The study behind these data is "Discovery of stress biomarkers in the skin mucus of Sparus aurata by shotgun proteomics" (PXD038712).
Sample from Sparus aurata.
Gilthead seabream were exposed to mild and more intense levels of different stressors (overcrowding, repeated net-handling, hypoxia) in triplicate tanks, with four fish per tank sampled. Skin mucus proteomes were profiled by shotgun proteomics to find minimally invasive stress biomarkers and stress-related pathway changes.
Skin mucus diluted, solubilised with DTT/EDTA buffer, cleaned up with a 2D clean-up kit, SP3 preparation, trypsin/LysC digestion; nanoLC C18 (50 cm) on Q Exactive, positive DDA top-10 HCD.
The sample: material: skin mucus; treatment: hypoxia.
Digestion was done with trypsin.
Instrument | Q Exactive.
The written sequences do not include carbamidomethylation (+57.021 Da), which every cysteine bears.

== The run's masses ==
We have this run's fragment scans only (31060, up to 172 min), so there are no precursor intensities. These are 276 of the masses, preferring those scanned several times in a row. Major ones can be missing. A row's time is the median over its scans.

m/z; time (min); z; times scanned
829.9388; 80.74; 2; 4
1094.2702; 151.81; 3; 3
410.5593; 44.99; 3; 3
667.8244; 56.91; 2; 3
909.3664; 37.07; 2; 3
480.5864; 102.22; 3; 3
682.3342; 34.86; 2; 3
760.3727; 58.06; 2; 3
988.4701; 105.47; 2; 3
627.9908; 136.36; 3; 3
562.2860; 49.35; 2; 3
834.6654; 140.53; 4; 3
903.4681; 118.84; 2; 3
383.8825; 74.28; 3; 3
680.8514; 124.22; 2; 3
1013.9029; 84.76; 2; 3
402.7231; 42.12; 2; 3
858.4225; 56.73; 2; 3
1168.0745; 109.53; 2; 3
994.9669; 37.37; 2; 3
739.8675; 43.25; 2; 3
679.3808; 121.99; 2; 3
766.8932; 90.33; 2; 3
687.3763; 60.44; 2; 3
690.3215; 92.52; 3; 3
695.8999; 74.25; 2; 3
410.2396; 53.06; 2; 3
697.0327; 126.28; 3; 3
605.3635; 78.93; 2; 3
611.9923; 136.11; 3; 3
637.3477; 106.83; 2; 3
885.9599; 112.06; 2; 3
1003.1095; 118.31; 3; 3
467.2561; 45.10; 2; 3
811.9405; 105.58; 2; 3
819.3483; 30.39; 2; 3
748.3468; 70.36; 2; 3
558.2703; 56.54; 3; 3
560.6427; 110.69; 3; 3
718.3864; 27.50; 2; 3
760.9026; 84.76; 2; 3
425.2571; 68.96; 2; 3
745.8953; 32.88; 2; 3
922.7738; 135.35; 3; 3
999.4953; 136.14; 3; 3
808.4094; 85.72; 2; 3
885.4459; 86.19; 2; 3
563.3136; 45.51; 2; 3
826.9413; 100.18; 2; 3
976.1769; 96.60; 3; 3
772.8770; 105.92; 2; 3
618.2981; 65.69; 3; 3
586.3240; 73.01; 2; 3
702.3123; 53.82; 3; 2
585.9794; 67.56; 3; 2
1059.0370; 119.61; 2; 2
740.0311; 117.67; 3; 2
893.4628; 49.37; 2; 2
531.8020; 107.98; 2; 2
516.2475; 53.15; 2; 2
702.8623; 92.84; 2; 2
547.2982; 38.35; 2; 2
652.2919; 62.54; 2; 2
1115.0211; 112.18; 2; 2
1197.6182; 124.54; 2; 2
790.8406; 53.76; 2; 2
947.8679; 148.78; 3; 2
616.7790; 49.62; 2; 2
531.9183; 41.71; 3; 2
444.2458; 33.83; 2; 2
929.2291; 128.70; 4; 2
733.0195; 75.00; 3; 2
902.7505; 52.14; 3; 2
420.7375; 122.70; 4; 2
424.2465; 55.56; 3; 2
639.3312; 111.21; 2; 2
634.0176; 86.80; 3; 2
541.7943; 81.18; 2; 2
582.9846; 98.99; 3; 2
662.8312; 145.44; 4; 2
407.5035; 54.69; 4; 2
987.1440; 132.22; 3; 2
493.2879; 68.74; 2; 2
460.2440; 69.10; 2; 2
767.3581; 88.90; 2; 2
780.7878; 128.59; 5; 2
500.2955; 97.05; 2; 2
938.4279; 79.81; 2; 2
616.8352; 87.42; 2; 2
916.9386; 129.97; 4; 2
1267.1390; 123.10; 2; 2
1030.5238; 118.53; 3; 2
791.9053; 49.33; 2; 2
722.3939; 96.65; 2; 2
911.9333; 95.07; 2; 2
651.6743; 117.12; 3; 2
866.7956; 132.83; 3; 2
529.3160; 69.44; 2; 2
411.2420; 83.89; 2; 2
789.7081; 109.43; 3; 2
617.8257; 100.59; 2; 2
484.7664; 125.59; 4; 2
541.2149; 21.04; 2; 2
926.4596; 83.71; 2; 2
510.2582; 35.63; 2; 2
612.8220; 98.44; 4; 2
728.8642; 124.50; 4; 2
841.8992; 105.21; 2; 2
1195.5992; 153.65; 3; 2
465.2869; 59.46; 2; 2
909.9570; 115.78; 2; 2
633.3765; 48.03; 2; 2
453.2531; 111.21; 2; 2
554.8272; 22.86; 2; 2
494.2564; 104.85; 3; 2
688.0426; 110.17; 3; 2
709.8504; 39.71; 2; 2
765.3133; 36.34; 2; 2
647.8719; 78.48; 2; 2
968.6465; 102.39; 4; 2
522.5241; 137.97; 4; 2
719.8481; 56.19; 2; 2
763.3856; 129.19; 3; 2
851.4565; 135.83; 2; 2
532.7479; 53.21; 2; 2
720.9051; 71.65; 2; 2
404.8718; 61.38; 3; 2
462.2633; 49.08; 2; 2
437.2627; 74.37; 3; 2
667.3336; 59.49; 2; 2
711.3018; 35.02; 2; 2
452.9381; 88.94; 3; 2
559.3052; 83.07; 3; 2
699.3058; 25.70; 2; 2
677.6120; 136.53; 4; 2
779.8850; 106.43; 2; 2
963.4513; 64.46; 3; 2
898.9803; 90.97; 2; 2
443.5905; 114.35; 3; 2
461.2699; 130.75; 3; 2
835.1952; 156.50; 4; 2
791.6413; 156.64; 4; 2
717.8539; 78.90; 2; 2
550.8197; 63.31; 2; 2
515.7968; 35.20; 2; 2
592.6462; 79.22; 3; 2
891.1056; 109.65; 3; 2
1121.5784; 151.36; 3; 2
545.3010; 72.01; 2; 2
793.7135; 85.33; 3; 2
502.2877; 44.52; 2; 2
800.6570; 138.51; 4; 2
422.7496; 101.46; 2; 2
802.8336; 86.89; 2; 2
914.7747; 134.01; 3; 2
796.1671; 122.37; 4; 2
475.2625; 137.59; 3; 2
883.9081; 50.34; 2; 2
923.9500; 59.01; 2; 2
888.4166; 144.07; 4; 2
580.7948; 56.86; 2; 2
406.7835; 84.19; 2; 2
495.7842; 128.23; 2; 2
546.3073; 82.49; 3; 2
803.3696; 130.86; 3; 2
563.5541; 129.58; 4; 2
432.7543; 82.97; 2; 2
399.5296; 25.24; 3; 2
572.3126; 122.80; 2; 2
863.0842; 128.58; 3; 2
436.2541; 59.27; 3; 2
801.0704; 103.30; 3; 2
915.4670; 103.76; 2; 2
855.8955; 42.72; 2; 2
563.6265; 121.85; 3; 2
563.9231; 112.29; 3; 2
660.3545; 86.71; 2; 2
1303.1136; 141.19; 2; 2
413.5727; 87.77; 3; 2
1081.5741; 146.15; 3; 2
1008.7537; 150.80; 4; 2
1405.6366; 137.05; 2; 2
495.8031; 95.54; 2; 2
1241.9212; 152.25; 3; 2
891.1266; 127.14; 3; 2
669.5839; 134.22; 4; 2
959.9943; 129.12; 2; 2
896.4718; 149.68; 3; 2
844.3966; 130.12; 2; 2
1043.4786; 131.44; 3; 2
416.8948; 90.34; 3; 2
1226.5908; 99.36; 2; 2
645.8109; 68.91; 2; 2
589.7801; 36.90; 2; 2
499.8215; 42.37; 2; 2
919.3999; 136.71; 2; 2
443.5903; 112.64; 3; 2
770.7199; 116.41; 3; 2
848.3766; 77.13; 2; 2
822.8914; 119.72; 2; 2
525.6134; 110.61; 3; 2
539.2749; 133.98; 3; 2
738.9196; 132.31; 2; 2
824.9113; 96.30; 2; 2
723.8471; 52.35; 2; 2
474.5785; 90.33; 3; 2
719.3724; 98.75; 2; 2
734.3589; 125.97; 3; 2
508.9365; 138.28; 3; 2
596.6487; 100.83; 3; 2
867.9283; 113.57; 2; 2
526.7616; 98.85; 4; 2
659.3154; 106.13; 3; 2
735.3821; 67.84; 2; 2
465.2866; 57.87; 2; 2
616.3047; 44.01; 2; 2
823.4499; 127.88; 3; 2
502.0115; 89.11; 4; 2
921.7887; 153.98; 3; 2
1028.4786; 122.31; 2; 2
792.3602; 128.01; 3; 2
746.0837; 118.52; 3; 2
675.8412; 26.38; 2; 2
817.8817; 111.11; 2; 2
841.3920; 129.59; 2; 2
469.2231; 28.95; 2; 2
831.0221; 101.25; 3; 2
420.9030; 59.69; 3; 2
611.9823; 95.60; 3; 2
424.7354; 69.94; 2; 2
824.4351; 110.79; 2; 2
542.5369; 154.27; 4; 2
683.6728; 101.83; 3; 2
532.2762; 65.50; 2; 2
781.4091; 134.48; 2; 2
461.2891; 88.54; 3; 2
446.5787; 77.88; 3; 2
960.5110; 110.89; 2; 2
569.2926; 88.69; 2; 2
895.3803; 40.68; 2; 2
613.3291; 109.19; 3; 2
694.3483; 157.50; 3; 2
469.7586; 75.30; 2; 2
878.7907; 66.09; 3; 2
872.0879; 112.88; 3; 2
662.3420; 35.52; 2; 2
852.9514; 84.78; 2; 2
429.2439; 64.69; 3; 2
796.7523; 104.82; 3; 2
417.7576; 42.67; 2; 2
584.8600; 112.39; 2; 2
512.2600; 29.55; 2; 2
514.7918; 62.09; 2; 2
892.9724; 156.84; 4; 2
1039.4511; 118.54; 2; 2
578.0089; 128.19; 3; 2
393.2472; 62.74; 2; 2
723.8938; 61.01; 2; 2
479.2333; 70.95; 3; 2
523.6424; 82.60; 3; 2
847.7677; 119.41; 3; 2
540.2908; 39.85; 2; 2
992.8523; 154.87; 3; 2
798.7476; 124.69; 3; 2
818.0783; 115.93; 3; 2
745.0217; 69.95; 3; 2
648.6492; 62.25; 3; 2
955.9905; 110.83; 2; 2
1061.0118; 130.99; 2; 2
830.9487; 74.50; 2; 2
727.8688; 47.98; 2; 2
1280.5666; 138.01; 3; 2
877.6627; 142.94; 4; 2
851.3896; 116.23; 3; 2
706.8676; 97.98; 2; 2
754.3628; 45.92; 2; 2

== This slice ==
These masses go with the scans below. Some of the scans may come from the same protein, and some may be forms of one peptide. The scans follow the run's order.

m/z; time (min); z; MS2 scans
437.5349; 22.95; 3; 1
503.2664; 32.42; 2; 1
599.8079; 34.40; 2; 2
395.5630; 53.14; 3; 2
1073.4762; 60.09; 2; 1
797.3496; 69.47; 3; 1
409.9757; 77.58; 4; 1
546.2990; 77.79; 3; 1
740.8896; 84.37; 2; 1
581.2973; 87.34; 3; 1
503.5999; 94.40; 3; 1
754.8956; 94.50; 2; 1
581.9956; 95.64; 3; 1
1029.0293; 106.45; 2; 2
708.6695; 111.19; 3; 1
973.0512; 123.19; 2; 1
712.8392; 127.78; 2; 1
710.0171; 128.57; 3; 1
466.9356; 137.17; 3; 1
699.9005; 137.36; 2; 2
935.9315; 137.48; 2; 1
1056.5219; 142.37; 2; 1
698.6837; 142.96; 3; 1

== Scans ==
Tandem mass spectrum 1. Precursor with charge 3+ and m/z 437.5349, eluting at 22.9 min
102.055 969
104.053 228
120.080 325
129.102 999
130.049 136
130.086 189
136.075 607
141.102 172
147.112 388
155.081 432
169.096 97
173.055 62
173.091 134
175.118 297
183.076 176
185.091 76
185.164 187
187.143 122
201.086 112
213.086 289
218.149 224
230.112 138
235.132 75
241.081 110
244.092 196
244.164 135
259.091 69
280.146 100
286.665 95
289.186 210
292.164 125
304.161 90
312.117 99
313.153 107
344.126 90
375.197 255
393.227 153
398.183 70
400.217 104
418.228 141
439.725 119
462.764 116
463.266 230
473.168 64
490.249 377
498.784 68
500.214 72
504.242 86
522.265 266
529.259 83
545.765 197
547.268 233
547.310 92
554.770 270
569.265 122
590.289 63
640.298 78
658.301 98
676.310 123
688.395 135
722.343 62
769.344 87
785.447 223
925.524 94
Top hit: YKPDMEEEAAK
Posterior probability: 99%
Not ruled out: nothing close
Source protein: Proteasome subunit beta (PSMB7, A0A671XMX3)
Interpreted peaks:
mz,ion
147.112,y1
218.149,y2
289.186,y3
418.228,y4
547.268,y5
676.310,y6
292.164,b2
504.242,b4
129.102,y1-H2O
130.086,y1-NH3
400.217,y4-H2O
529.259,y5-H2O
658.301,y6-H2O
344.126,internal PDM
473.168,internal PDME
102.055,E immonium
104.053,M immonium
136.075,Y immonium

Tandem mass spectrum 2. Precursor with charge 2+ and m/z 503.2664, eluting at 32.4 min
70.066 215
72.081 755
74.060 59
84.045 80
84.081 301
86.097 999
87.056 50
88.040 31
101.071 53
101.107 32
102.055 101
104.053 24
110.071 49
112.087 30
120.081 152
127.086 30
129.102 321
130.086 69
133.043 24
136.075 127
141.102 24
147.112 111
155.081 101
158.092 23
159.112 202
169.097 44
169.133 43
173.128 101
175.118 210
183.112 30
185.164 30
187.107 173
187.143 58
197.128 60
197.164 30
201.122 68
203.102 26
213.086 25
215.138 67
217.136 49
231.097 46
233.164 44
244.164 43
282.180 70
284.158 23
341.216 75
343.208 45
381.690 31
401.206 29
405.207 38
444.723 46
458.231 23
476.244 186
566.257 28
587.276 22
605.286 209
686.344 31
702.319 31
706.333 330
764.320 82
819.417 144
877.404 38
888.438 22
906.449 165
Top hit: VSLTEATER
Posterior probability: 99%
Not ruled out: nothing close
Source protein: Interferon-induced GTP-binding protein Mx (Mx3, C0L0J3)
Interpreted peaks:
mz,ion
175.118,y1
405.207,y3
476.244,y4
605.286,y5
706.333,y6
819.417,y7
906.449,y8
187.107,b2
158.092,y1-NH3
458.231,y4-H2O
587.276,y5-H2O
401.206,y7-H2O++
888.438,y8-H2O
444.723,y8-H2O++
169.097,b2-H2O
282.180,b3-H2O
159.112,a2
173.128,internal SL-CO
183.112,internal SL-H2O
187.143,internal LT-CO
197.128,internal LT-H2O
201.122,internal SL
203.102,internal TE-CO
213.086,internal TE-H2O
215.138,internal LT
231.097,internal TE
72.081,V immonium
74.060,T immonium
84.045,E-H2O immonium
86.097,L/I immonium
102.055,E immonium
112.087,R-NH3 immonium

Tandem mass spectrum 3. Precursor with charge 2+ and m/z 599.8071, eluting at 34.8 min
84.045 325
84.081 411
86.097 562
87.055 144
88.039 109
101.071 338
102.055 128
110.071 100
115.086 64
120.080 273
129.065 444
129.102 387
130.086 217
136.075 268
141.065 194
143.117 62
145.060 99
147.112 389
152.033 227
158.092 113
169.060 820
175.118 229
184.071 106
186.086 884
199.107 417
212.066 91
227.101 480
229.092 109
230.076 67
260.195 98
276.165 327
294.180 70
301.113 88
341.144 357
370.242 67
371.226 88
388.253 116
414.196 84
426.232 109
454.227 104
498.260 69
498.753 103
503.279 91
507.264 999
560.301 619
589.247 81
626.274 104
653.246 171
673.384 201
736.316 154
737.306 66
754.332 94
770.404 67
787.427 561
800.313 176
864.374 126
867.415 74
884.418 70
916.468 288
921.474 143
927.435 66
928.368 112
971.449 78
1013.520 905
Top hit: GQPENIGDQIK
Posterior probability: 99%
Not ruled out: nothing close
Source protein: Interferon-induced GTP-binding protein Mx (Mx3, C0L0J3)
Interpreted peaks:
mz,ion
147.112,y1
260.195,y2
388.253,y3
503.279,y4
560.301,y5
673.384,y6
787.427,y7
916.468,y8
1013.520,y9
507.264,y9++
186.086,b2
129.102,y1-H2O
130.086,y1-NH3
370.242,y3-H2O
371.226,y3-NH3
770.404,y7-NH3
498.260,y9-H2O++
498.753,y9-NH3++
169.060,b2-NH3
158.092,a2
199.107,internal PE-CO
227.101,internal PE
301.113,internal GDQ
341.144,internal PEN
414.196,internal ENIG
454.227,internal PENI
626.274,internal PENIGD
84.045,E-H2O immonium
84.081,K-NH3 immonium
86.097,L/I immonium
87.055,N immonium
88.039,D immonium
101.071,Q immonium
102.055,E immonium

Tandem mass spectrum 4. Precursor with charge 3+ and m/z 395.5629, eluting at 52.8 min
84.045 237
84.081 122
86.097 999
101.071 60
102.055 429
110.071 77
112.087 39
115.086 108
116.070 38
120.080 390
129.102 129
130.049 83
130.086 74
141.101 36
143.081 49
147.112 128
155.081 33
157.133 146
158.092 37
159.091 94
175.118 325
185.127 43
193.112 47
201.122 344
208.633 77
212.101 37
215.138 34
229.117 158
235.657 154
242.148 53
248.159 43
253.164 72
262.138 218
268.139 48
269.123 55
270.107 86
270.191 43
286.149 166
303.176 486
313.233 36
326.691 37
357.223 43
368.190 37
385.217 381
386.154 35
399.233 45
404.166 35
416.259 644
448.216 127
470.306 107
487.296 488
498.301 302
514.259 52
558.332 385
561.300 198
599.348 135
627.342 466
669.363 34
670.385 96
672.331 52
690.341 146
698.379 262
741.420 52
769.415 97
Top hit: IRDLEAALQR
Posterior probability: 99%
Not ruled out: nothing close
Source protein: Keratin, type II cytoskeletal 8-like (LOC115583920, A0A671XHD7) (or a close relative)
Interpreted peaks:
mz,ion
175.118,y1
303.176,y2
416.259,y3
208.633,y3++
487.296,y4
558.332,y5
270.191,b2
385.217,b3
193.112,b3++
498.301,b4
627.342,b5
698.379,b6
769.415,b7
158.092,y1-NH3
286.149,y2-NH3
399.233,y3-NH3
669.363,y6-H2O
253.164,b2-NH3
368.190,b3-NH3
357.223,a3
470.306,a4
599.348,a5
670.385,a6
741.420,a7
115.086,internal AA-CO
143.081,internal AA
157.133,internal AL-CO
185.127,internal AL
201.122,internal DL-CO
229.117,internal DL
242.148,internal LQ
514.259,internal RDLE
84.045,E-H2O immonium
86.097,L/I immonium
101.071,Q immonium
102.055,E immonium
112.087,R-NH3 immonium

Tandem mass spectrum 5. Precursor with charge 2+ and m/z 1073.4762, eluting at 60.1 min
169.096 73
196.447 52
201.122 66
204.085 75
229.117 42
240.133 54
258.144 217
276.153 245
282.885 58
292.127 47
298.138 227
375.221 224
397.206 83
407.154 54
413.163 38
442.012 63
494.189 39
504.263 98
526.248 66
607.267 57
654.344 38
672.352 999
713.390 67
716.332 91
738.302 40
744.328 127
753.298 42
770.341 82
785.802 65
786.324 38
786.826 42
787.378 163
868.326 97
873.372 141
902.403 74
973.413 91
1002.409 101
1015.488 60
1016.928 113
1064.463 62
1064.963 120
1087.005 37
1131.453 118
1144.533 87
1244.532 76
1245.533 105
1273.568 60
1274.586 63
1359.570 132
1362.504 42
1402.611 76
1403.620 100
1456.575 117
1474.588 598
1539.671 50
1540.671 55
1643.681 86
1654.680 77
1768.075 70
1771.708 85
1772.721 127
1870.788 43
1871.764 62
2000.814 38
Top hit: ISYQDHEEELDDPAEVEK
Posterior probability: 99%
Not ruled out: nothing close
Source protein: Interferon-induced GTP-binding protein Mx (Mx3, C0L0J3)
Interpreted peaks:
mz,ion
276.153,y2
375.221,y3
504.263,y4
672.352,y6
787.378,y7
902.403,y8
1015.488,y9
1144.533,y10
1273.568,y11
1402.611,y12
1539.671,y13
770.341,y13++
973.413,y16++
1016.928,y17++
201.122,b2
607.267,b5
744.328,b6
873.372,b7
1002.409,b8
1131.453,b9
1244.532,b10
1359.570,b11
1474.588,b12
786.324,b13++
1771.708,b15
1870.788,b16
258.144,y2-H2O
654.344,y6-H2O
1456.575,b12-H2O
716.332,a6
1064.463,parent-H2O++
1064.963,parent-NH3++
169.096,internal PA
229.117,internal LD
292.127,internal YQ
298.138,internal PAE
397.206,internal PAEV
407.154,internal YQD
413.163,internal DPAE
494.189,internal SYQD
526.248,internal PAEVE
786.826,b13++ iso1
1245.533,b10 iso1
1403.620,y12 iso1
1540.671,y13 iso1
1772.721,b15 iso1

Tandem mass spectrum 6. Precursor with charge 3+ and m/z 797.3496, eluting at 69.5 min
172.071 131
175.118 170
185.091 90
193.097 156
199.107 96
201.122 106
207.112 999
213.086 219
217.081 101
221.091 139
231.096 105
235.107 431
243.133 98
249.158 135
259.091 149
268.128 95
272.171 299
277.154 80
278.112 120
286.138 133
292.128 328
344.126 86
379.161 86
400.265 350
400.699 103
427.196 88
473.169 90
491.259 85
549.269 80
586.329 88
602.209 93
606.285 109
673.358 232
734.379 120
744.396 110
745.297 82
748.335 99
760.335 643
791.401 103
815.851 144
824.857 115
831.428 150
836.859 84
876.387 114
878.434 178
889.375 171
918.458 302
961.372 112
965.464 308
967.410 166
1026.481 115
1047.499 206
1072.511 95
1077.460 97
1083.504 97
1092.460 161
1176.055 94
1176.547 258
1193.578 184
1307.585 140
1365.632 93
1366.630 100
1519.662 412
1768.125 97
Top hit: not identified
Seems to contain ions of: TPVKEPNSENVDISSGSGVTGWK [z=3] - b2 199.107, y4 491.259, y7 734.379, y8 791.401, y9 878.434, y10 965.464, y12 1193.578

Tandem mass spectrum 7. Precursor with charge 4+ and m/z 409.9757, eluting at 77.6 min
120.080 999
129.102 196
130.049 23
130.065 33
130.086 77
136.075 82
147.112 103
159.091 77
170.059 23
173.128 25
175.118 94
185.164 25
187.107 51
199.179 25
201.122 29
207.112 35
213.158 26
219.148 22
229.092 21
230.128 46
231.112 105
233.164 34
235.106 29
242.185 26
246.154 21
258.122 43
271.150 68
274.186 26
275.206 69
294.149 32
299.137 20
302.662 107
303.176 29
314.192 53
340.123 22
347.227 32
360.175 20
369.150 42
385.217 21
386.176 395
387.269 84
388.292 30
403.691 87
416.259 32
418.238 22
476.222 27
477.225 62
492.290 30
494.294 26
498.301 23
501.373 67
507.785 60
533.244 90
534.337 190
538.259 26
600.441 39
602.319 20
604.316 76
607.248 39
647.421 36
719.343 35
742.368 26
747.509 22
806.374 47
Top hit: RNDFENNFVLIKK
Posterior probability: 99%
Not ruled out: nothing close
Source protein: Keratin, type II cytoskeletal 8-like (LOC115583920, A0A671XHD7) (or a close relative)
Interpreted peaks:
mz,ion
147.112,y1
275.206,y2
388.292,y3
501.373,y4
600.441,y5
747.509,y6
271.150,b2
386.176,b3
533.244,b4
129.102,y1-H2O
130.086,y1-NH3
369.150,b3-NH3
258.122,b4-H2O++
185.164,internal VL-CO
213.158,internal VL
229.092,internal NN
242.185,internal IK
120.080,F immonium

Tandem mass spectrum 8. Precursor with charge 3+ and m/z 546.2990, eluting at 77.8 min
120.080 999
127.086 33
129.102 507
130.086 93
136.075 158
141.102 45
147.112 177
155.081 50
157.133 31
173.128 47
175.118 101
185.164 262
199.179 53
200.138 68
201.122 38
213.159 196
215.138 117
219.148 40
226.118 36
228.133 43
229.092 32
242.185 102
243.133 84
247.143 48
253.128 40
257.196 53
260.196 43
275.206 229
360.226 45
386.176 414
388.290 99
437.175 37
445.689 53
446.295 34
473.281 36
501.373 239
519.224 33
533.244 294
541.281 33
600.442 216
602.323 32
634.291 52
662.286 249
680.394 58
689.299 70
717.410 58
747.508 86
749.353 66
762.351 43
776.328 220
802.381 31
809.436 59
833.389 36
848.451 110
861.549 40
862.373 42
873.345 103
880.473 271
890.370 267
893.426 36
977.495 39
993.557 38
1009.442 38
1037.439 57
Same neutral mass as scan 7, in a different charge state and at about the same time. The peaks in common include scan 7's b3, b4, y1, y2, y3, y4, y5 and y6.
Top hit: RNDFENNFVLIKK
Posterior probability: 99%
Not ruled out: nothing close
Source protein: Keratin, type II cytoskeletal 8-like (LOC115583920, A0A671XHD7) (or a close relative)
Interpreted peaks:
mz,ion
147.112,y1
275.206,y2
388.290,y3
501.373,y4
600.442,y5
747.508,y6
861.549,y7
386.176,b3
533.244,b4
662.286,b5
776.328,b6
890.370,b7
445.689,b7++
1037.439,b8
519.224,b8++
129.102,y1-H2O
130.086,y1-NH3
257.196,y2-H2O
873.345,b7-NH3
437.175,b7-NH3++
634.291,a5
862.373,a7
1009.442,a8
185.164,internal VL-CO
213.159,internal VL
219.148,internal FV-CO
229.092,internal NN
242.185,internal IK
247.143,internal FV
360.226,internal FVL
120.080,F immonium

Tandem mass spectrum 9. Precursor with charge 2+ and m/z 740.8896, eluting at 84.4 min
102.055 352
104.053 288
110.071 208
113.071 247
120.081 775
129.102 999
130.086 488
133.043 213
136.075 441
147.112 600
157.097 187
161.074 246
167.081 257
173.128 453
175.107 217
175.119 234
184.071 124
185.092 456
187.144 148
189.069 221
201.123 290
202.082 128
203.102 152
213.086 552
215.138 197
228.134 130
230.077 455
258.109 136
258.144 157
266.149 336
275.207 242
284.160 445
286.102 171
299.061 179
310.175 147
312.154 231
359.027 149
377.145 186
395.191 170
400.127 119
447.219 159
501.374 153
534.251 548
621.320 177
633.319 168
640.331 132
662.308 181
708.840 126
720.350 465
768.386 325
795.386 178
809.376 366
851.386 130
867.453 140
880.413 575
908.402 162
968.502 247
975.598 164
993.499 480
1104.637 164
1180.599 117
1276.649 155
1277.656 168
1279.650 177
Relative to scan 7, this peptide measures about 156.11 Da lighter. Shared peaks include scan 7's y1, y2 and y4. Shifted by that mass: scan 7's b4 to 377.145 (b3 here).
Top hit: NDFENNFVLIKK
Posterior probability: 90%
Not ruled out: nothing close
Source protein: Keratin, type II cytoskeletal 8-like (LOC115583920, A0A671XHD7) (or a close relative)
Interpreted peaks:
mz,ion
147.112,y1
275.207,y2
501.374,y4
975.598,y8
1104.637,y9
230.077,b2
377.145,b3
129.102,y1-H2O
130.086,y1-NH3
202.082,a2
102.055,E immonium
120.081,F immonium

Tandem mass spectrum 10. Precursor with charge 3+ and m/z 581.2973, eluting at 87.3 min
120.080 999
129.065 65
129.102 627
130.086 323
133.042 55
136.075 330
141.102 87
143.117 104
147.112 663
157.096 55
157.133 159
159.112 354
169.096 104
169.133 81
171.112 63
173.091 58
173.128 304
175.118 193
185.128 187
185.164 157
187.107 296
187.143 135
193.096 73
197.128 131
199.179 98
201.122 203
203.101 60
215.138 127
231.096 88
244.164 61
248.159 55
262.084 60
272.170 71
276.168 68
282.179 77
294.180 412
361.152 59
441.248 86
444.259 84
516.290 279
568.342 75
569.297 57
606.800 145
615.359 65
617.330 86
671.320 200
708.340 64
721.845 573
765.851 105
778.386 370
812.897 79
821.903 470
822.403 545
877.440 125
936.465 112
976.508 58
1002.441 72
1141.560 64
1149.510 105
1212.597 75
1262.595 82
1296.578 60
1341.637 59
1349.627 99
Against scan 2, the neutral mass is about 736.35 Da heavier. The peaks in common include scan 2's b2. Shifted by that mass: that scan's y3 to 1141.560 (y9 here), y4 to 1212.597 (y10 here), y5 to 1341.637 (y11 here).
Top hit: VSLTEATERENAFFK
Posterior probability: 99%
Not ruled out: nothing close
Source protein: Interferon-induced GTP-binding protein Mx (Mx3, C0L0J3)
Interpreted peaks:
mz,ion
147.112,y1
294.180,y2
441.248,y3
1141.560,y9
1212.597,y10
606.800,y10++
1341.637,y11
671.320,y11++
721.845,y12++
778.386,y13++
821.903,y14++
187.107,b2
129.102,y1-H2O
130.086,y1-NH3
276.168,y2-H2O
812.897,y14-H2O++
169.096,b2-H2O
282.179,b3-H2O
159.112,a2
173.091,internal AT
173.128,internal SL-CO
187.143,internal LT-CO
197.128,internal LT-H2O
201.122,internal SL
203.101,internal TE-CO
215.138,internal LT
231.096,internal TE
120.080,F immonium
822.403,y14++ iso1

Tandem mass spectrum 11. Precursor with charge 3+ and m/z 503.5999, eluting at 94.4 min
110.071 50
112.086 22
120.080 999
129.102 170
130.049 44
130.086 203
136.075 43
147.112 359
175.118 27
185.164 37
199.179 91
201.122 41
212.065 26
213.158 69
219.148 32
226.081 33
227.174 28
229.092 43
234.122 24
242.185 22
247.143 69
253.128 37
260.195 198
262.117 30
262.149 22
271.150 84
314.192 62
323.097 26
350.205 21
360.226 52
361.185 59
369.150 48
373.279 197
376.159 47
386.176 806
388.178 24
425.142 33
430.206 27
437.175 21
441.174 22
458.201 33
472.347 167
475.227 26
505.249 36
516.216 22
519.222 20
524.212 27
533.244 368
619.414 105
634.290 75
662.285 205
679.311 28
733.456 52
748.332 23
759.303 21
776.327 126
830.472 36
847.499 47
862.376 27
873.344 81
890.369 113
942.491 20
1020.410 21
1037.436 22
Relative to scan 7, this peptide measures about 128.10 Da lighter. The peaks in common include that scan's b2, b3, b4 and y1. Moved by the same mass: scan 7's y3 to 260.195 (y2 here), y4 to 373.279 (y3 here), y5 to 472.347 (y4 here), y6 to 619.414 (y5 here).
Top hit: RNDFENNFVLIK
Posterior probability: 99%
Not ruled out: nothing close
Source protein: Keratin, type II cytoskeletal 8-like (LOC115583920, A0A671XHD7) (or a close relative)
Interpreted peaks:
mz,ion
147.112,y1
260.195,y2
373.279,y3
472.347,y4
619.414,y5
733.456,y6
847.499,y7
271.150,b2
386.176,b3
533.244,b4
662.285,b5
776.327,b6
890.369,b7
1037.436,b8
519.222,b8++
129.102,y1-H2O
130.086,y1-NH3
242.185,y2-H2O
830.472,y7-NH3
369.150,b3-NH3
516.216,b4-NH3
759.303,b6-NH3
873.344,b7-NH3
437.175,b7-NH3++
1020.410,b8-NH3
505.249,a4
634.290,a5
748.332,a6
862.376,a7
185.164,internal VL-CO
199.179,internal LI-CO
213.158,internal VL
219.148,internal FV-CO
227.174,internal LI
229.092,internal NN
234.122,internal NF-CO
247.143,internal FV
262.117,internal NF
360.226,internal FVL
361.185,internal NFV
376.159,internal NNF
475.227,internal NNFV
112.086,R-NH3 immonium
120.080,F immonium

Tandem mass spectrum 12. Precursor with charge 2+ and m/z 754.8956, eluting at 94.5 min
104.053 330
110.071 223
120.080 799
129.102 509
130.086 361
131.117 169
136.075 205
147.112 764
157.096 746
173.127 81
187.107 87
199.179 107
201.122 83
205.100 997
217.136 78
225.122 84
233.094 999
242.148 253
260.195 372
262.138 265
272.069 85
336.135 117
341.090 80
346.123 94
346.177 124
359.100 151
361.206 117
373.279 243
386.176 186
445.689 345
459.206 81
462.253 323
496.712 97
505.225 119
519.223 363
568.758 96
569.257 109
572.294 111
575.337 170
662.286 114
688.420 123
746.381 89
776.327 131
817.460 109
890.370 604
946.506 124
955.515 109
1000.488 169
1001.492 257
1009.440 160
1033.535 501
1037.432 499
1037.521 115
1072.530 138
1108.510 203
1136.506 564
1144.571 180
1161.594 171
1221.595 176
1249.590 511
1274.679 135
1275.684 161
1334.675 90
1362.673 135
The same neutral mass as scan 11, in a different charge state and at about the same time. The peaks in common include that scan's b5, b6, b7, b8, b8++, y1, y2 and y3.
Top hit: RNDFENNFVLIK
Posterior probability: 99%
Not ruled out: nothing close
Source protein: Keratin, type II cytoskeletal 8-like (LOC115583920, A0A671XHD7) (or a close relative)
Interpreted peaks:
mz,ion
147.112,y1
260.195,y2
373.279,y3
386.176,b3
662.286,b5
776.327,b6
890.370,b7
445.689,b7++
1037.432,b8
519.223,b8++
1136.506,b9
568.758,b9++
1249.590,b10
1362.673,b11
129.102,y1-H2O
130.086,y1-NH3
1334.675,y11-H2O
1009.440,a8
1108.510,a9
1221.595,a10
746.381,parent-NH3++
120.080,F immonium
569.257,b9++ iso1

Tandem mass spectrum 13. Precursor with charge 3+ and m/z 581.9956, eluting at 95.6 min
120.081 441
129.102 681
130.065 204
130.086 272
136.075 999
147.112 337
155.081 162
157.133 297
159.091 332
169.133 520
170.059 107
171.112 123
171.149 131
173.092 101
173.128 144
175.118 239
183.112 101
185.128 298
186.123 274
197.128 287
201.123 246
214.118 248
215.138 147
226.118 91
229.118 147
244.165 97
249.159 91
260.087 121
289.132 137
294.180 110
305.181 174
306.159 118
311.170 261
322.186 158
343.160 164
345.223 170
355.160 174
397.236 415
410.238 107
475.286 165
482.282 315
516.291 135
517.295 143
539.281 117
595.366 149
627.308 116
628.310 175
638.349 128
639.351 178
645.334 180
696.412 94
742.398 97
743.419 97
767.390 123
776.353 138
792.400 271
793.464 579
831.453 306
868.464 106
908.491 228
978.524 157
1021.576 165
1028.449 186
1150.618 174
Top hit: LAPVNVEIDPTIHGIR
Posterior probability: 99%
Not ruled out: nothing close
Source protein: Keratin, type II cytoskeletal 8-like (LOC115583920, A0A671XHD7) (or a close relative)
Interpreted peaks:
mz,ion
175.118,y1
345.223,y3
482.282,y4
595.366,y5
696.412,y6
793.464,y7
397.236,y7++
908.491,y8
1021.576,y9
1150.618,y10
185.128,b2
157.133,a2
311.170,internal PVN
343.160,internal NVE
410.238,internal PVNV
539.281,internal PVNVE

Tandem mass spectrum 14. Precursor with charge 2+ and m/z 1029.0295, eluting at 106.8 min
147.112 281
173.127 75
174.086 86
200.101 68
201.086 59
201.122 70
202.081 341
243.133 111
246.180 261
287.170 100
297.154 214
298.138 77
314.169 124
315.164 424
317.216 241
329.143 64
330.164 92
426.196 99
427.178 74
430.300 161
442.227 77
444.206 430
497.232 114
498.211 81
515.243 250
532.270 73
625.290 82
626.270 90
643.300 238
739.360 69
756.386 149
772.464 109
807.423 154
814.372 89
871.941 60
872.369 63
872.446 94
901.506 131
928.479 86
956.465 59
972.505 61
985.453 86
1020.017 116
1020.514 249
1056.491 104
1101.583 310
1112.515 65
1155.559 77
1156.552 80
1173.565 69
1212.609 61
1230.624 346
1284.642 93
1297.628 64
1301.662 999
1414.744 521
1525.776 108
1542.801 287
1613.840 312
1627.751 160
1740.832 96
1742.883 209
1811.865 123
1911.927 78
Top hit: NSLEAQIAEAEERGEIAVK
Posterior probability: 99%
Not ruled out: nothing close
Source protein: Keratin, type II cytoskeletal 8-like (LOC115583920, A0A671XHD7) (or a close relative)
Interpreted peaks:
mz,ion
147.112,y1
246.180,y2
317.216,y3
430.300,y4
772.464,y7
901.506,y8
1101.583,y10
1230.624,y11
1301.662,y12
1414.744,y13
1542.801,y14
1613.840,y15
807.423,y15++
1742.883,y16
871.941,y16++
928.479,y17++
202.081,b2
315.164,b3
444.206,b4
515.243,b5
643.300,b6
756.386,b7
956.465,b9
1156.552,b11
1627.751,b15
814.372,b15++
1740.832,b16
1811.865,b17
1212.609,y11-H2O
1284.642,y12-NH3
1525.776,y14-NH3
297.154,b3-H2O
298.138,b3-NH3
426.196,b4-H2O
427.178,b4-NH3
497.232,b5-H2O
498.211,b5-NH3
625.290,b6-H2O
626.270,b6-NH3
739.360,b7-NH3
174.086,a2
287.170,a3
1020.017,parent-H2O++
1020.514,parent-NH3++
173.127,internal SL-CO
200.101,internal AQ
201.086,internal EA
201.122,internal SL
243.133,internal LE
314.169,internal LEA
329.143,internal EAQ
330.164,internal SLE
442.227,internal LEAQ
872.446,y16++ iso1

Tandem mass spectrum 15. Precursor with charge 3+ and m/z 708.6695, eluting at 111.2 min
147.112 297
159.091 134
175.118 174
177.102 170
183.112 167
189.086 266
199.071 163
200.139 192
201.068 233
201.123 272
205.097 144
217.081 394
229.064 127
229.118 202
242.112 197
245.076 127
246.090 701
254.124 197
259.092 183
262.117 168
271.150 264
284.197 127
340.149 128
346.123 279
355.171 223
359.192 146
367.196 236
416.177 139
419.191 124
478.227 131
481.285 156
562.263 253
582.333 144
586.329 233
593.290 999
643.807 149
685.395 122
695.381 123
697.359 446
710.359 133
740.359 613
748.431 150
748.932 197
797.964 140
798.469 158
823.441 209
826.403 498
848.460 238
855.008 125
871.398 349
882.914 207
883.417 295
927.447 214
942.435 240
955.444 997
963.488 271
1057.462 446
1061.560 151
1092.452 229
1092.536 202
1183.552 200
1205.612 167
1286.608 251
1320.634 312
Top hit: MNLSEEVDLEDYVARPDK via the M+1 peak
Posterior probability: 90%
Not ruled out: nothing close
Source protein: 26S proteasome regulatory subunit 6B (PSMC4, A0A671Y2M8)
Interpreted peaks:
mz,ion
147.112,y1
359.192,y3
586.329,y5
685.395,y6
848.460,y7
963.488,y8
1092.536,y9
1205.612,y10
1320.634,y11
710.359,y12++
246.090,b2
882.914,b15++
229.064,b2-NH3
883.417,b15++ iso1

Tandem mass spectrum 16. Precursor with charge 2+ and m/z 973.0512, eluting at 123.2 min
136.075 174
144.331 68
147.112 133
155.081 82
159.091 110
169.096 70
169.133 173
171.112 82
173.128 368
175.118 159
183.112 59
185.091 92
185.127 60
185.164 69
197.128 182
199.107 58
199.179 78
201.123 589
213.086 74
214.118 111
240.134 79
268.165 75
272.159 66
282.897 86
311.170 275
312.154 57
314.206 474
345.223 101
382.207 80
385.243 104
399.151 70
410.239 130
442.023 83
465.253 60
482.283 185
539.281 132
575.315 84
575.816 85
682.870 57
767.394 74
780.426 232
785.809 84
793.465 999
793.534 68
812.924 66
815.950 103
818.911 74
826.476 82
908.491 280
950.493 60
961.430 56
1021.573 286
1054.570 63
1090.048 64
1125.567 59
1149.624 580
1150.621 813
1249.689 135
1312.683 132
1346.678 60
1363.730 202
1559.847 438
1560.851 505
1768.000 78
Top hit: SLLAPVNVEIDPTIHGIR via the M+1 peak
Posterior probability: 99%
Not ruled out: nothing close
Source protein: Keratin, type II cytoskeletal 8-like (LOC115583920, A0A671XHD7) (or a close relative)
Interpreted peaks:
mz,ion
175.118,y1
345.223,y3
482.283,y4
793.465,y7
908.491,y8
1021.573,y9
1150.621,y10
575.816,y10++
1249.689,y11
1363.730,y12
1559.847,y14
780.426,y14++
815.950,y15++
201.123,b2
314.206,b3
385.243,b4
465.253,y4-NH3
183.112,b2-H2O
173.128,a2
169.096,internal AP
169.133,internal PV-CO
171.112,internal GI
185.091,internal DP-CO
185.127,internal LA
197.128,internal PV
199.107,internal PT
213.086,internal DP
214.118,internal VN
268.165,internal APV
311.170,internal PVN
382.207,internal APVN
410.239,internal PVNV
539.281,internal PVNVE
1560.851,y14 iso1

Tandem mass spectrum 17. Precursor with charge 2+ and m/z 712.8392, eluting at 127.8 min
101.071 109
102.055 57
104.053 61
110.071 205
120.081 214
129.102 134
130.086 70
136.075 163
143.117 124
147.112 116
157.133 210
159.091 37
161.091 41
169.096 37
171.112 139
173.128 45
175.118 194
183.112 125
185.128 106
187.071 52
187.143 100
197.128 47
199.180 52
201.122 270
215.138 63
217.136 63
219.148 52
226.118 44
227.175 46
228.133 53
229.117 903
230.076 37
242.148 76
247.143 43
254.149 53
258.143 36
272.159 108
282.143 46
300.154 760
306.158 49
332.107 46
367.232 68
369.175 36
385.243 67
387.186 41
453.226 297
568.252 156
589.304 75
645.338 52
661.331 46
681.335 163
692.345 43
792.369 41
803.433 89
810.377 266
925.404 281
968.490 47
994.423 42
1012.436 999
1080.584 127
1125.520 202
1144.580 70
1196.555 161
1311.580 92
Top hit: LDALSDEIDFMR
Posterior probability: 99%
Not ruled out: nothing close
Source protein: Keratin, type II cytoskeletal 8-like (LOC115583920, A0A671XHD7) (or a close relative)
Interpreted peaks:
mz,ion
175.118,y1
306.158,y2
453.226,y3
568.252,y4
681.335,y5
810.377,y6
925.404,y7
1012.436,y8
1125.520,y9
1196.555,y10
1311.580,y11
229.117,b2
300.154,b3
792.369,y6-H2O
994.423,y8-H2O
282.143,b3-H2O
201.122,a2
272.159,a3
157.133,internal AL-CO
185.128,internal AL
187.071,internal DA
332.107,internal SDE
387.186,internal DALS
102.055,E immonium
104.053,M immonium
120.081,F immonium

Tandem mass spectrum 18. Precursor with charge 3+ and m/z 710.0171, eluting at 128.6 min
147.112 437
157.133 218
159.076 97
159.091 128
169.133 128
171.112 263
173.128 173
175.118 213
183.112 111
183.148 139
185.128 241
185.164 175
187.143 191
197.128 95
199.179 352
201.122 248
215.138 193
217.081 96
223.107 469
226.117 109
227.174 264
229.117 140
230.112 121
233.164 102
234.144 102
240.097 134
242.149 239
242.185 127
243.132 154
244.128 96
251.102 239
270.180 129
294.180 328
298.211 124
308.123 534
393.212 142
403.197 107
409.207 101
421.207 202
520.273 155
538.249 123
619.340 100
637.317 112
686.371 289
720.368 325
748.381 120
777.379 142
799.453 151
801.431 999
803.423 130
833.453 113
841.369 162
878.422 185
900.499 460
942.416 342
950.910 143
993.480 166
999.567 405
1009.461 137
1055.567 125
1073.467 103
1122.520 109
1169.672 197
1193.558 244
Top hit: LKLESDLQQMTGM(ox)VEDFK
Posterior probability: 99%
Not ruled out: nothing close
Source protein: Keratin, type II cytoskeletal 8-like (LOC115583920, A0A671XHD7) (or a close relative)
Interpreted peaks:
mz,ion
147.112,y1
294.180,y2
409.207,y3
538.249,y4
637.317,y5
841.369,y7
942.416,y8
1073.467,y9
242.185,b2
686.371,b6
799.453,b7
1055.567,b9
777.379,y7-CH4SO
878.422,y8-CH4SO
1009.461,y9-CH4SO
169.133,b3-H2O++
234.144,b4-NH3++

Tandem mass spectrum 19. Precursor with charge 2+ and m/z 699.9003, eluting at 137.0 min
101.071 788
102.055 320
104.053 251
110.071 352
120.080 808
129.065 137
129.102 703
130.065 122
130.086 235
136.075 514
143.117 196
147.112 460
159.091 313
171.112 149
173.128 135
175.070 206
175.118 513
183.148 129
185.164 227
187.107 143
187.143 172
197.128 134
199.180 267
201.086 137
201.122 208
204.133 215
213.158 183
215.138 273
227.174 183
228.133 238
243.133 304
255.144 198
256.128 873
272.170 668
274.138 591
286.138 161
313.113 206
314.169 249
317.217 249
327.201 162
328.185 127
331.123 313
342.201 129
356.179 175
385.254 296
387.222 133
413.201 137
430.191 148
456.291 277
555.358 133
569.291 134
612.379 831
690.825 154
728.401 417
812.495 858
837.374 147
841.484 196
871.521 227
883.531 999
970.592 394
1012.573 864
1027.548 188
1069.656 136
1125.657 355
Top hit: SSVLEALSGVALPR
Posterior probability: 99%
Not ruled out: nothing close
Source protein: Interferon-induced GTP-binding protein Mx (Mx3, C0L0J3)
Interpreted peaks:
mz,ion
175.118,y1
272.170,y2
385.254,y3
456.291,y4
555.358,y5
612.379,y6
812.495,y8
883.531,y9
1012.573,y10
1125.657,y11
175.070,b2
274.138,b3
387.222,b4
255.144,y2-NH3
256.128,b3-H2O
569.291,b6-H2O
228.133,internal GVA
314.169,internal LEA
342.201,internal VLE
102.055,E immonium

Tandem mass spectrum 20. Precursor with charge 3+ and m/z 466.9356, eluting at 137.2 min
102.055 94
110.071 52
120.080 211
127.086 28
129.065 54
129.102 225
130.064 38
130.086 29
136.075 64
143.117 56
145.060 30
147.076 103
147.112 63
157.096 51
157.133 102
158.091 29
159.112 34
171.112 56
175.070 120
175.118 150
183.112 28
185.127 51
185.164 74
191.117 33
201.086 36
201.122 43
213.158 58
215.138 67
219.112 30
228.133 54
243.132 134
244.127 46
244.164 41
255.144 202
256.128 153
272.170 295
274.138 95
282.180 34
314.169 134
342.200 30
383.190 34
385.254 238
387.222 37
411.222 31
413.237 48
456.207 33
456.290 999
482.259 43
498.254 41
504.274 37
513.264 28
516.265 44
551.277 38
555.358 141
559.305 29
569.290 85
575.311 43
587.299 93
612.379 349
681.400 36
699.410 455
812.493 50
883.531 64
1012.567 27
Same neutral mass as scan 19, at another charge and at about the same time. The peaks in common include scan 19's y2, y3, y4, y5, y6, y8, y9 and y10.
Top hit: SSVLEALSGVALPR
Posterior probability: 99%
Not ruled out: nothing close
Source protein: Interferon-induced GTP-binding protein Mx (Mx3, C0L0J3)
Interpreted peaks:
mz,ion
175.118,y1
272.170,y2
385.254,y3
456.290,y4
555.358,y5
612.379,y6
699.410,y7
812.493,y8
883.531,y9
1012.567,y10
175.070,b2
274.138,b3
387.222,b4
516.265,b5
587.299,b6
158.091,y1-NH3
255.144,y2-NH3
681.400,y7-H2O
256.128,b3-H2O
498.254,b5-H2O
569.290,b6-H2O
147.076,a2
559.305,a6
129.102,internal GV-CO
143.117,internal VA-CO
145.060,internal SG
157.096,internal GV
157.133,internal AL-CO
171.112,internal VA
183.112,internal LS-H2O
185.127,internal AL
185.164,internal VL-CO
201.086,internal EA
201.122,internal LS
213.158,internal VL
215.138,internal LE-CO
228.133,internal GVA
243.132,internal LE
244.127,internal SGV
282.180,internal ALP
314.169,internal LEA
342.200,internal VLE
413.237,internal VLEA
102.055,E immonium

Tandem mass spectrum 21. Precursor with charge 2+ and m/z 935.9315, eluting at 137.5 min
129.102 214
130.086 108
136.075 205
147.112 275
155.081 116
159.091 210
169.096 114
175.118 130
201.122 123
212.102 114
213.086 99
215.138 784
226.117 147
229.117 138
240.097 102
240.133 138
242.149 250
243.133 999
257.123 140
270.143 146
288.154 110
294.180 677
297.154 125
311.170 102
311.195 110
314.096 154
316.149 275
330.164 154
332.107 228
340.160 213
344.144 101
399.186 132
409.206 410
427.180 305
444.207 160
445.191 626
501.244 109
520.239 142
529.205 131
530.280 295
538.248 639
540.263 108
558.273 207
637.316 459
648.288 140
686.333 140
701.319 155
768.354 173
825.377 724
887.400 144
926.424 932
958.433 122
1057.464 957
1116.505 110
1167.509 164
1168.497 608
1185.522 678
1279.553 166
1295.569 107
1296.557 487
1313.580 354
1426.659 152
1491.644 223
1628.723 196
Compared with scan 18, this peptide measures about 257.18 Da lighter. Recurring here: scan 18's y1, y2, y3, y4 and y5.
Top hit: LESDLQQMTGMVEDFK
Posterior probability: 99%
Not ruled out: nothing close
Source protein: Keratin, type II cytoskeletal 8-like (LOC115583920, A0A671XHD7) (or a close relative)
Interpreted peaks:
mz,ion
147.112,y1
294.180,y2
409.206,y3
538.248,y4
637.316,y5
768.354,y6
825.377,y7
926.424,y8
1057.464,y9
1185.522,y10
1313.580,y11
1426.659,y12
1628.723,y14
243.133,b2
330.164,b3
445.191,b4
558.273,b5
686.333,b6
129.102,y1-H2O
130.086,y1-NH3
520.239,y4-H2O
1167.509,y10-H2O
1168.497,y10-NH3
1295.569,y11-H2O
1296.557,y11-NH3
648.288,y11-H2O++
427.180,b4-H2O
540.263,b5-H2O
215.138,a2
530.280,a5
201.122,internal DL-CO
229.117,internal DL
242.149,internal LQ
257.123,internal QQ
314.096,internal ESD-H2O
316.149,internal SDL
332.107,internal ESD
344.144,internal VED
444.207,internal SDLQ
501.244,internal LQQM

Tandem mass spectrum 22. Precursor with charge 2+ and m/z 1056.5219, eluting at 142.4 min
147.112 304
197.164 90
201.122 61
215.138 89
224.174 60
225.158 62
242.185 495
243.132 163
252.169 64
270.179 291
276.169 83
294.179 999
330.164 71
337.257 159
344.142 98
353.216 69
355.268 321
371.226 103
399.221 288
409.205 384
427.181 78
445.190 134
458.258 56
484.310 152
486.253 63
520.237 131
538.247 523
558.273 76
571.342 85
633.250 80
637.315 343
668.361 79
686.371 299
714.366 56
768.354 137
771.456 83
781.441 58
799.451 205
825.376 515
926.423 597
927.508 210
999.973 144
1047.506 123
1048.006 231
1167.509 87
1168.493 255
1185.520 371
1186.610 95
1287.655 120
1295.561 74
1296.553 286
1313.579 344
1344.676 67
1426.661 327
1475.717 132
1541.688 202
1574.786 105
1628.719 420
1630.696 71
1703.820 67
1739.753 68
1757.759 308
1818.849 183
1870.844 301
Against scan 18, the neutral mass is about 16.00 Da lighter. Shared peaks include that scan's b2, b6, b7, y1, y2, y3, y4 and y5. Moved by the same mass: that scan's y7 to 825.376, y8 to 926.423.
Top hit: LKLESDLQQMTGMVEDFK
Posterior probability: 99%
Not ruled out: nothing close
Source protein: Keratin, type II cytoskeletal 8-like (LOC115583920, A0A671XHD7) (or a close relative)
Interpreted peaks:
mz,ion
147.112,y1
294.179,y2
409.205,y3
538.247,y4
637.315,y5
768.354,y6
825.376,y7
926.423,y8
1185.520,y10
1313.579,y11
1426.661,y12
1541.688,y13
1628.719,y14
1757.759,y15
1870.844,y16
999.973,y17++
242.185,b2
355.268,b3
484.310,b4
571.342,b5
686.371,b6
799.451,b7
927.508,b8
1186.610,b10
1287.655,b11
1344.676,b12
1475.717,b13
1574.786,b14
1703.820,b15
1818.849,b16
276.169,y2-H2O
520.237,y4-H2O
1167.509,y10-H2O
1168.493,y10-NH3
1295.561,y11-H2O
1296.553,y11-NH3
1739.753,y15-H2O
224.174,b2-H2O
225.158,b2-NH3
337.257,b3-H2O
668.361,b6-H2O
781.441,b7-H2O
771.456,a7
1047.506,parent-H2O++
1048.006,parent-NH3++
215.138,internal LE-CO
243.132,internal LE
330.164,internal LES
344.142,internal VED
353.216,internal KLE-H2O
371.226,internal KLE
445.190,internal LESD
458.258,internal KLES

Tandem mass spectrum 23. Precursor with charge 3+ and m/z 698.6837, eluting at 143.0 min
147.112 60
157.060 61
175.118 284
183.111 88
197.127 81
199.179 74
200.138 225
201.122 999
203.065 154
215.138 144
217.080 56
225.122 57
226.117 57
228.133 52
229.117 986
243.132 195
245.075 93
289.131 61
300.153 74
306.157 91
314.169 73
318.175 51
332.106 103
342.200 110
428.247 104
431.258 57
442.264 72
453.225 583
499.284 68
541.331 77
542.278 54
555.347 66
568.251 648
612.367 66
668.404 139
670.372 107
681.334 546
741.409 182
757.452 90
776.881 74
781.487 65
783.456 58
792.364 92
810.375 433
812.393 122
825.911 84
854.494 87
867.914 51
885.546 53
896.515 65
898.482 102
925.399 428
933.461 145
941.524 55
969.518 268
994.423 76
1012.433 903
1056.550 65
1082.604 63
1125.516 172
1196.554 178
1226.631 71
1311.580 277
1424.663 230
Against scan 17, the neutral mass is about 669.37 Da heavier. The peaks in common include scan 17's y4, y5, y6, y7, y8, y9, y10 and y11. Shifted by that mass: scan 17's b2 to 898.482 (b8 here), b3 to 969.518 (b9 here).
Top hit: VELEAKLDALSDEIDFMR
Posterior probability: 99%
Not ruled out: nothing close
Source protein: Keratin, type II cytoskeletal 8-like (LOC115583920, A0A671XHD7) (or a close relative)
Interpreted peaks:
mz,ion
175.118,y1
306.157,y2
453.225,y3
568.251,y4
681.334,y5
810.375,y6
925.399,y7
1012.433,y8
1125.516,y9
1196.554,y10
1311.580,y11
1424.663,y12
776.881,y13++
812.393,y14++
933.461,y16++
229.117,b2
342.200,b3
542.278,b5
670.372,b6
783.456,b7
898.482,b8
969.518,b9
1082.604,b10
289.131,y2-NH3
792.364,y6-H2O
994.423,y8-H2O
867.914,y15-H2O++
201.122,a2
941.524,a9
200.138,internal AK
203.065,internal SD
215.138,internal EL-CO
217.080,internal DE-CO
225.122,internal EL-H2O
243.132,internal EL
245.075,internal DE
300.153,internal LDA
314.169,internal LEA
332.106,internal SDE
428.247,internal AKLD
442.264,internal LEAK

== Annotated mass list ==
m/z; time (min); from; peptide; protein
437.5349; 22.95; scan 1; YKPDMEEEAAK; PSMB7
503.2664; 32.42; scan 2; VSLTEATER; Mx3
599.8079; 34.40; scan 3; GQPENIGDQIK; Mx3
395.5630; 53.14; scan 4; IRDLEAALQR; Keratin, type II cytoskeletal 8-like (A0A671XHD7) (or a close relative)
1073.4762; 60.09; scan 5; ISYQDHEEELDDPAEVEK; Mx3
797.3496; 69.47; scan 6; unassigned; -
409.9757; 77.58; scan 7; RNDFENNFVLIKK; Keratin, type II cytoskeletal 8-like (A0A671XHD7) (or a close relative)
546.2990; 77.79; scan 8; RNDFENNFVLIKK; Keratin, type II cytoskeletal 8-like (A0A671XHD7) (or a close relative)
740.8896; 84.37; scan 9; NDFENNFVLIKK; Keratin, type II cytoskeletal 8-like (A0A671XHD7) (or a close relative)
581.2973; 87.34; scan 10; VSLTEATERENAFFK; Mx3
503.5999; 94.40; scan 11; RNDFENNFVLIK; Keratin, type II cytoskeletal 8-like (A0A671XHD7) (or a close relative)
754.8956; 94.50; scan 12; RNDFENNFVLIK; Keratin, type II cytoskeletal 8-like (A0A671XHD7) (or a close relative)
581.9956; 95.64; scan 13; LAPVNVEIDPTIHGIR; Keratin, type II cytoskeletal 8-like (A0A671XHD7) (or a close relative)
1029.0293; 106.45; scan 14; NSLEAQIAEAEERGEIAVK; Keratin, type II cytoskeletal 8-like (A0A671XHD7) (or a close relative)
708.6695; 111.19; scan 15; MNLSEEVDLEDYVARPDK via the M+1 peak; PSMC4
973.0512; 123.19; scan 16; SLLAPVNVEIDPTIHGIR via the M+1 peak; Keratin, type II cytoskeletal 8-like (A0A671XHD7) (or a close relative)
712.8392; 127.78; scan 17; LDALSDEIDFMR; Keratin, type II cytoskeletal 8-like (A0A671XHD7) (or a close relative)
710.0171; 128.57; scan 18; LKLESDLQQMTGM(ox)VEDFK; Keratin, type II cytoskeletal 8-like (A0A671XHD7) (or a close relative)
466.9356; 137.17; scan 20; SSVLEALSGVALPR; Mx3
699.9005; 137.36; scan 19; SSVLEALSGVALPR; Mx3
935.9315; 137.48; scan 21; LESDLQQMTGMVEDFK; Keratin, type II cytoskeletal 8-like (A0A671XHD7) (or a close relative)
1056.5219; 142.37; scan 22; LKLESDLQQMTGMVEDFK; Keratin, type II cytoskeletal 8-like (A0A671XHD7) (or a close relative)
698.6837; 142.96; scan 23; VELEAKLDALSDEIDFMR; Keratin, type II cytoskeletal 8-like (A0A671XHD7) (or a close relative)

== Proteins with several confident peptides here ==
- Scans 2, 3, 5, 10, 19 and 20: 5 peptides of Interferon-induced GTP-binding protein Mx (Mx3, C0L0J3). These scans cover residues 47-60, 87-104, 152-162 and 253-267 of its 623 residues.
- Scans 4, 7, 8, 9, 11, 12, 13, 14, 16, 17, 18, 21, 22 and 23: 11 peptides of Keratin, type II cytoskeletal 8-like (LOC115583920, A0A671XHD7). These scans cover residues 140-157, 228-245, 255-267, 277-294, 398-416 and 422-431 of its 613 residues.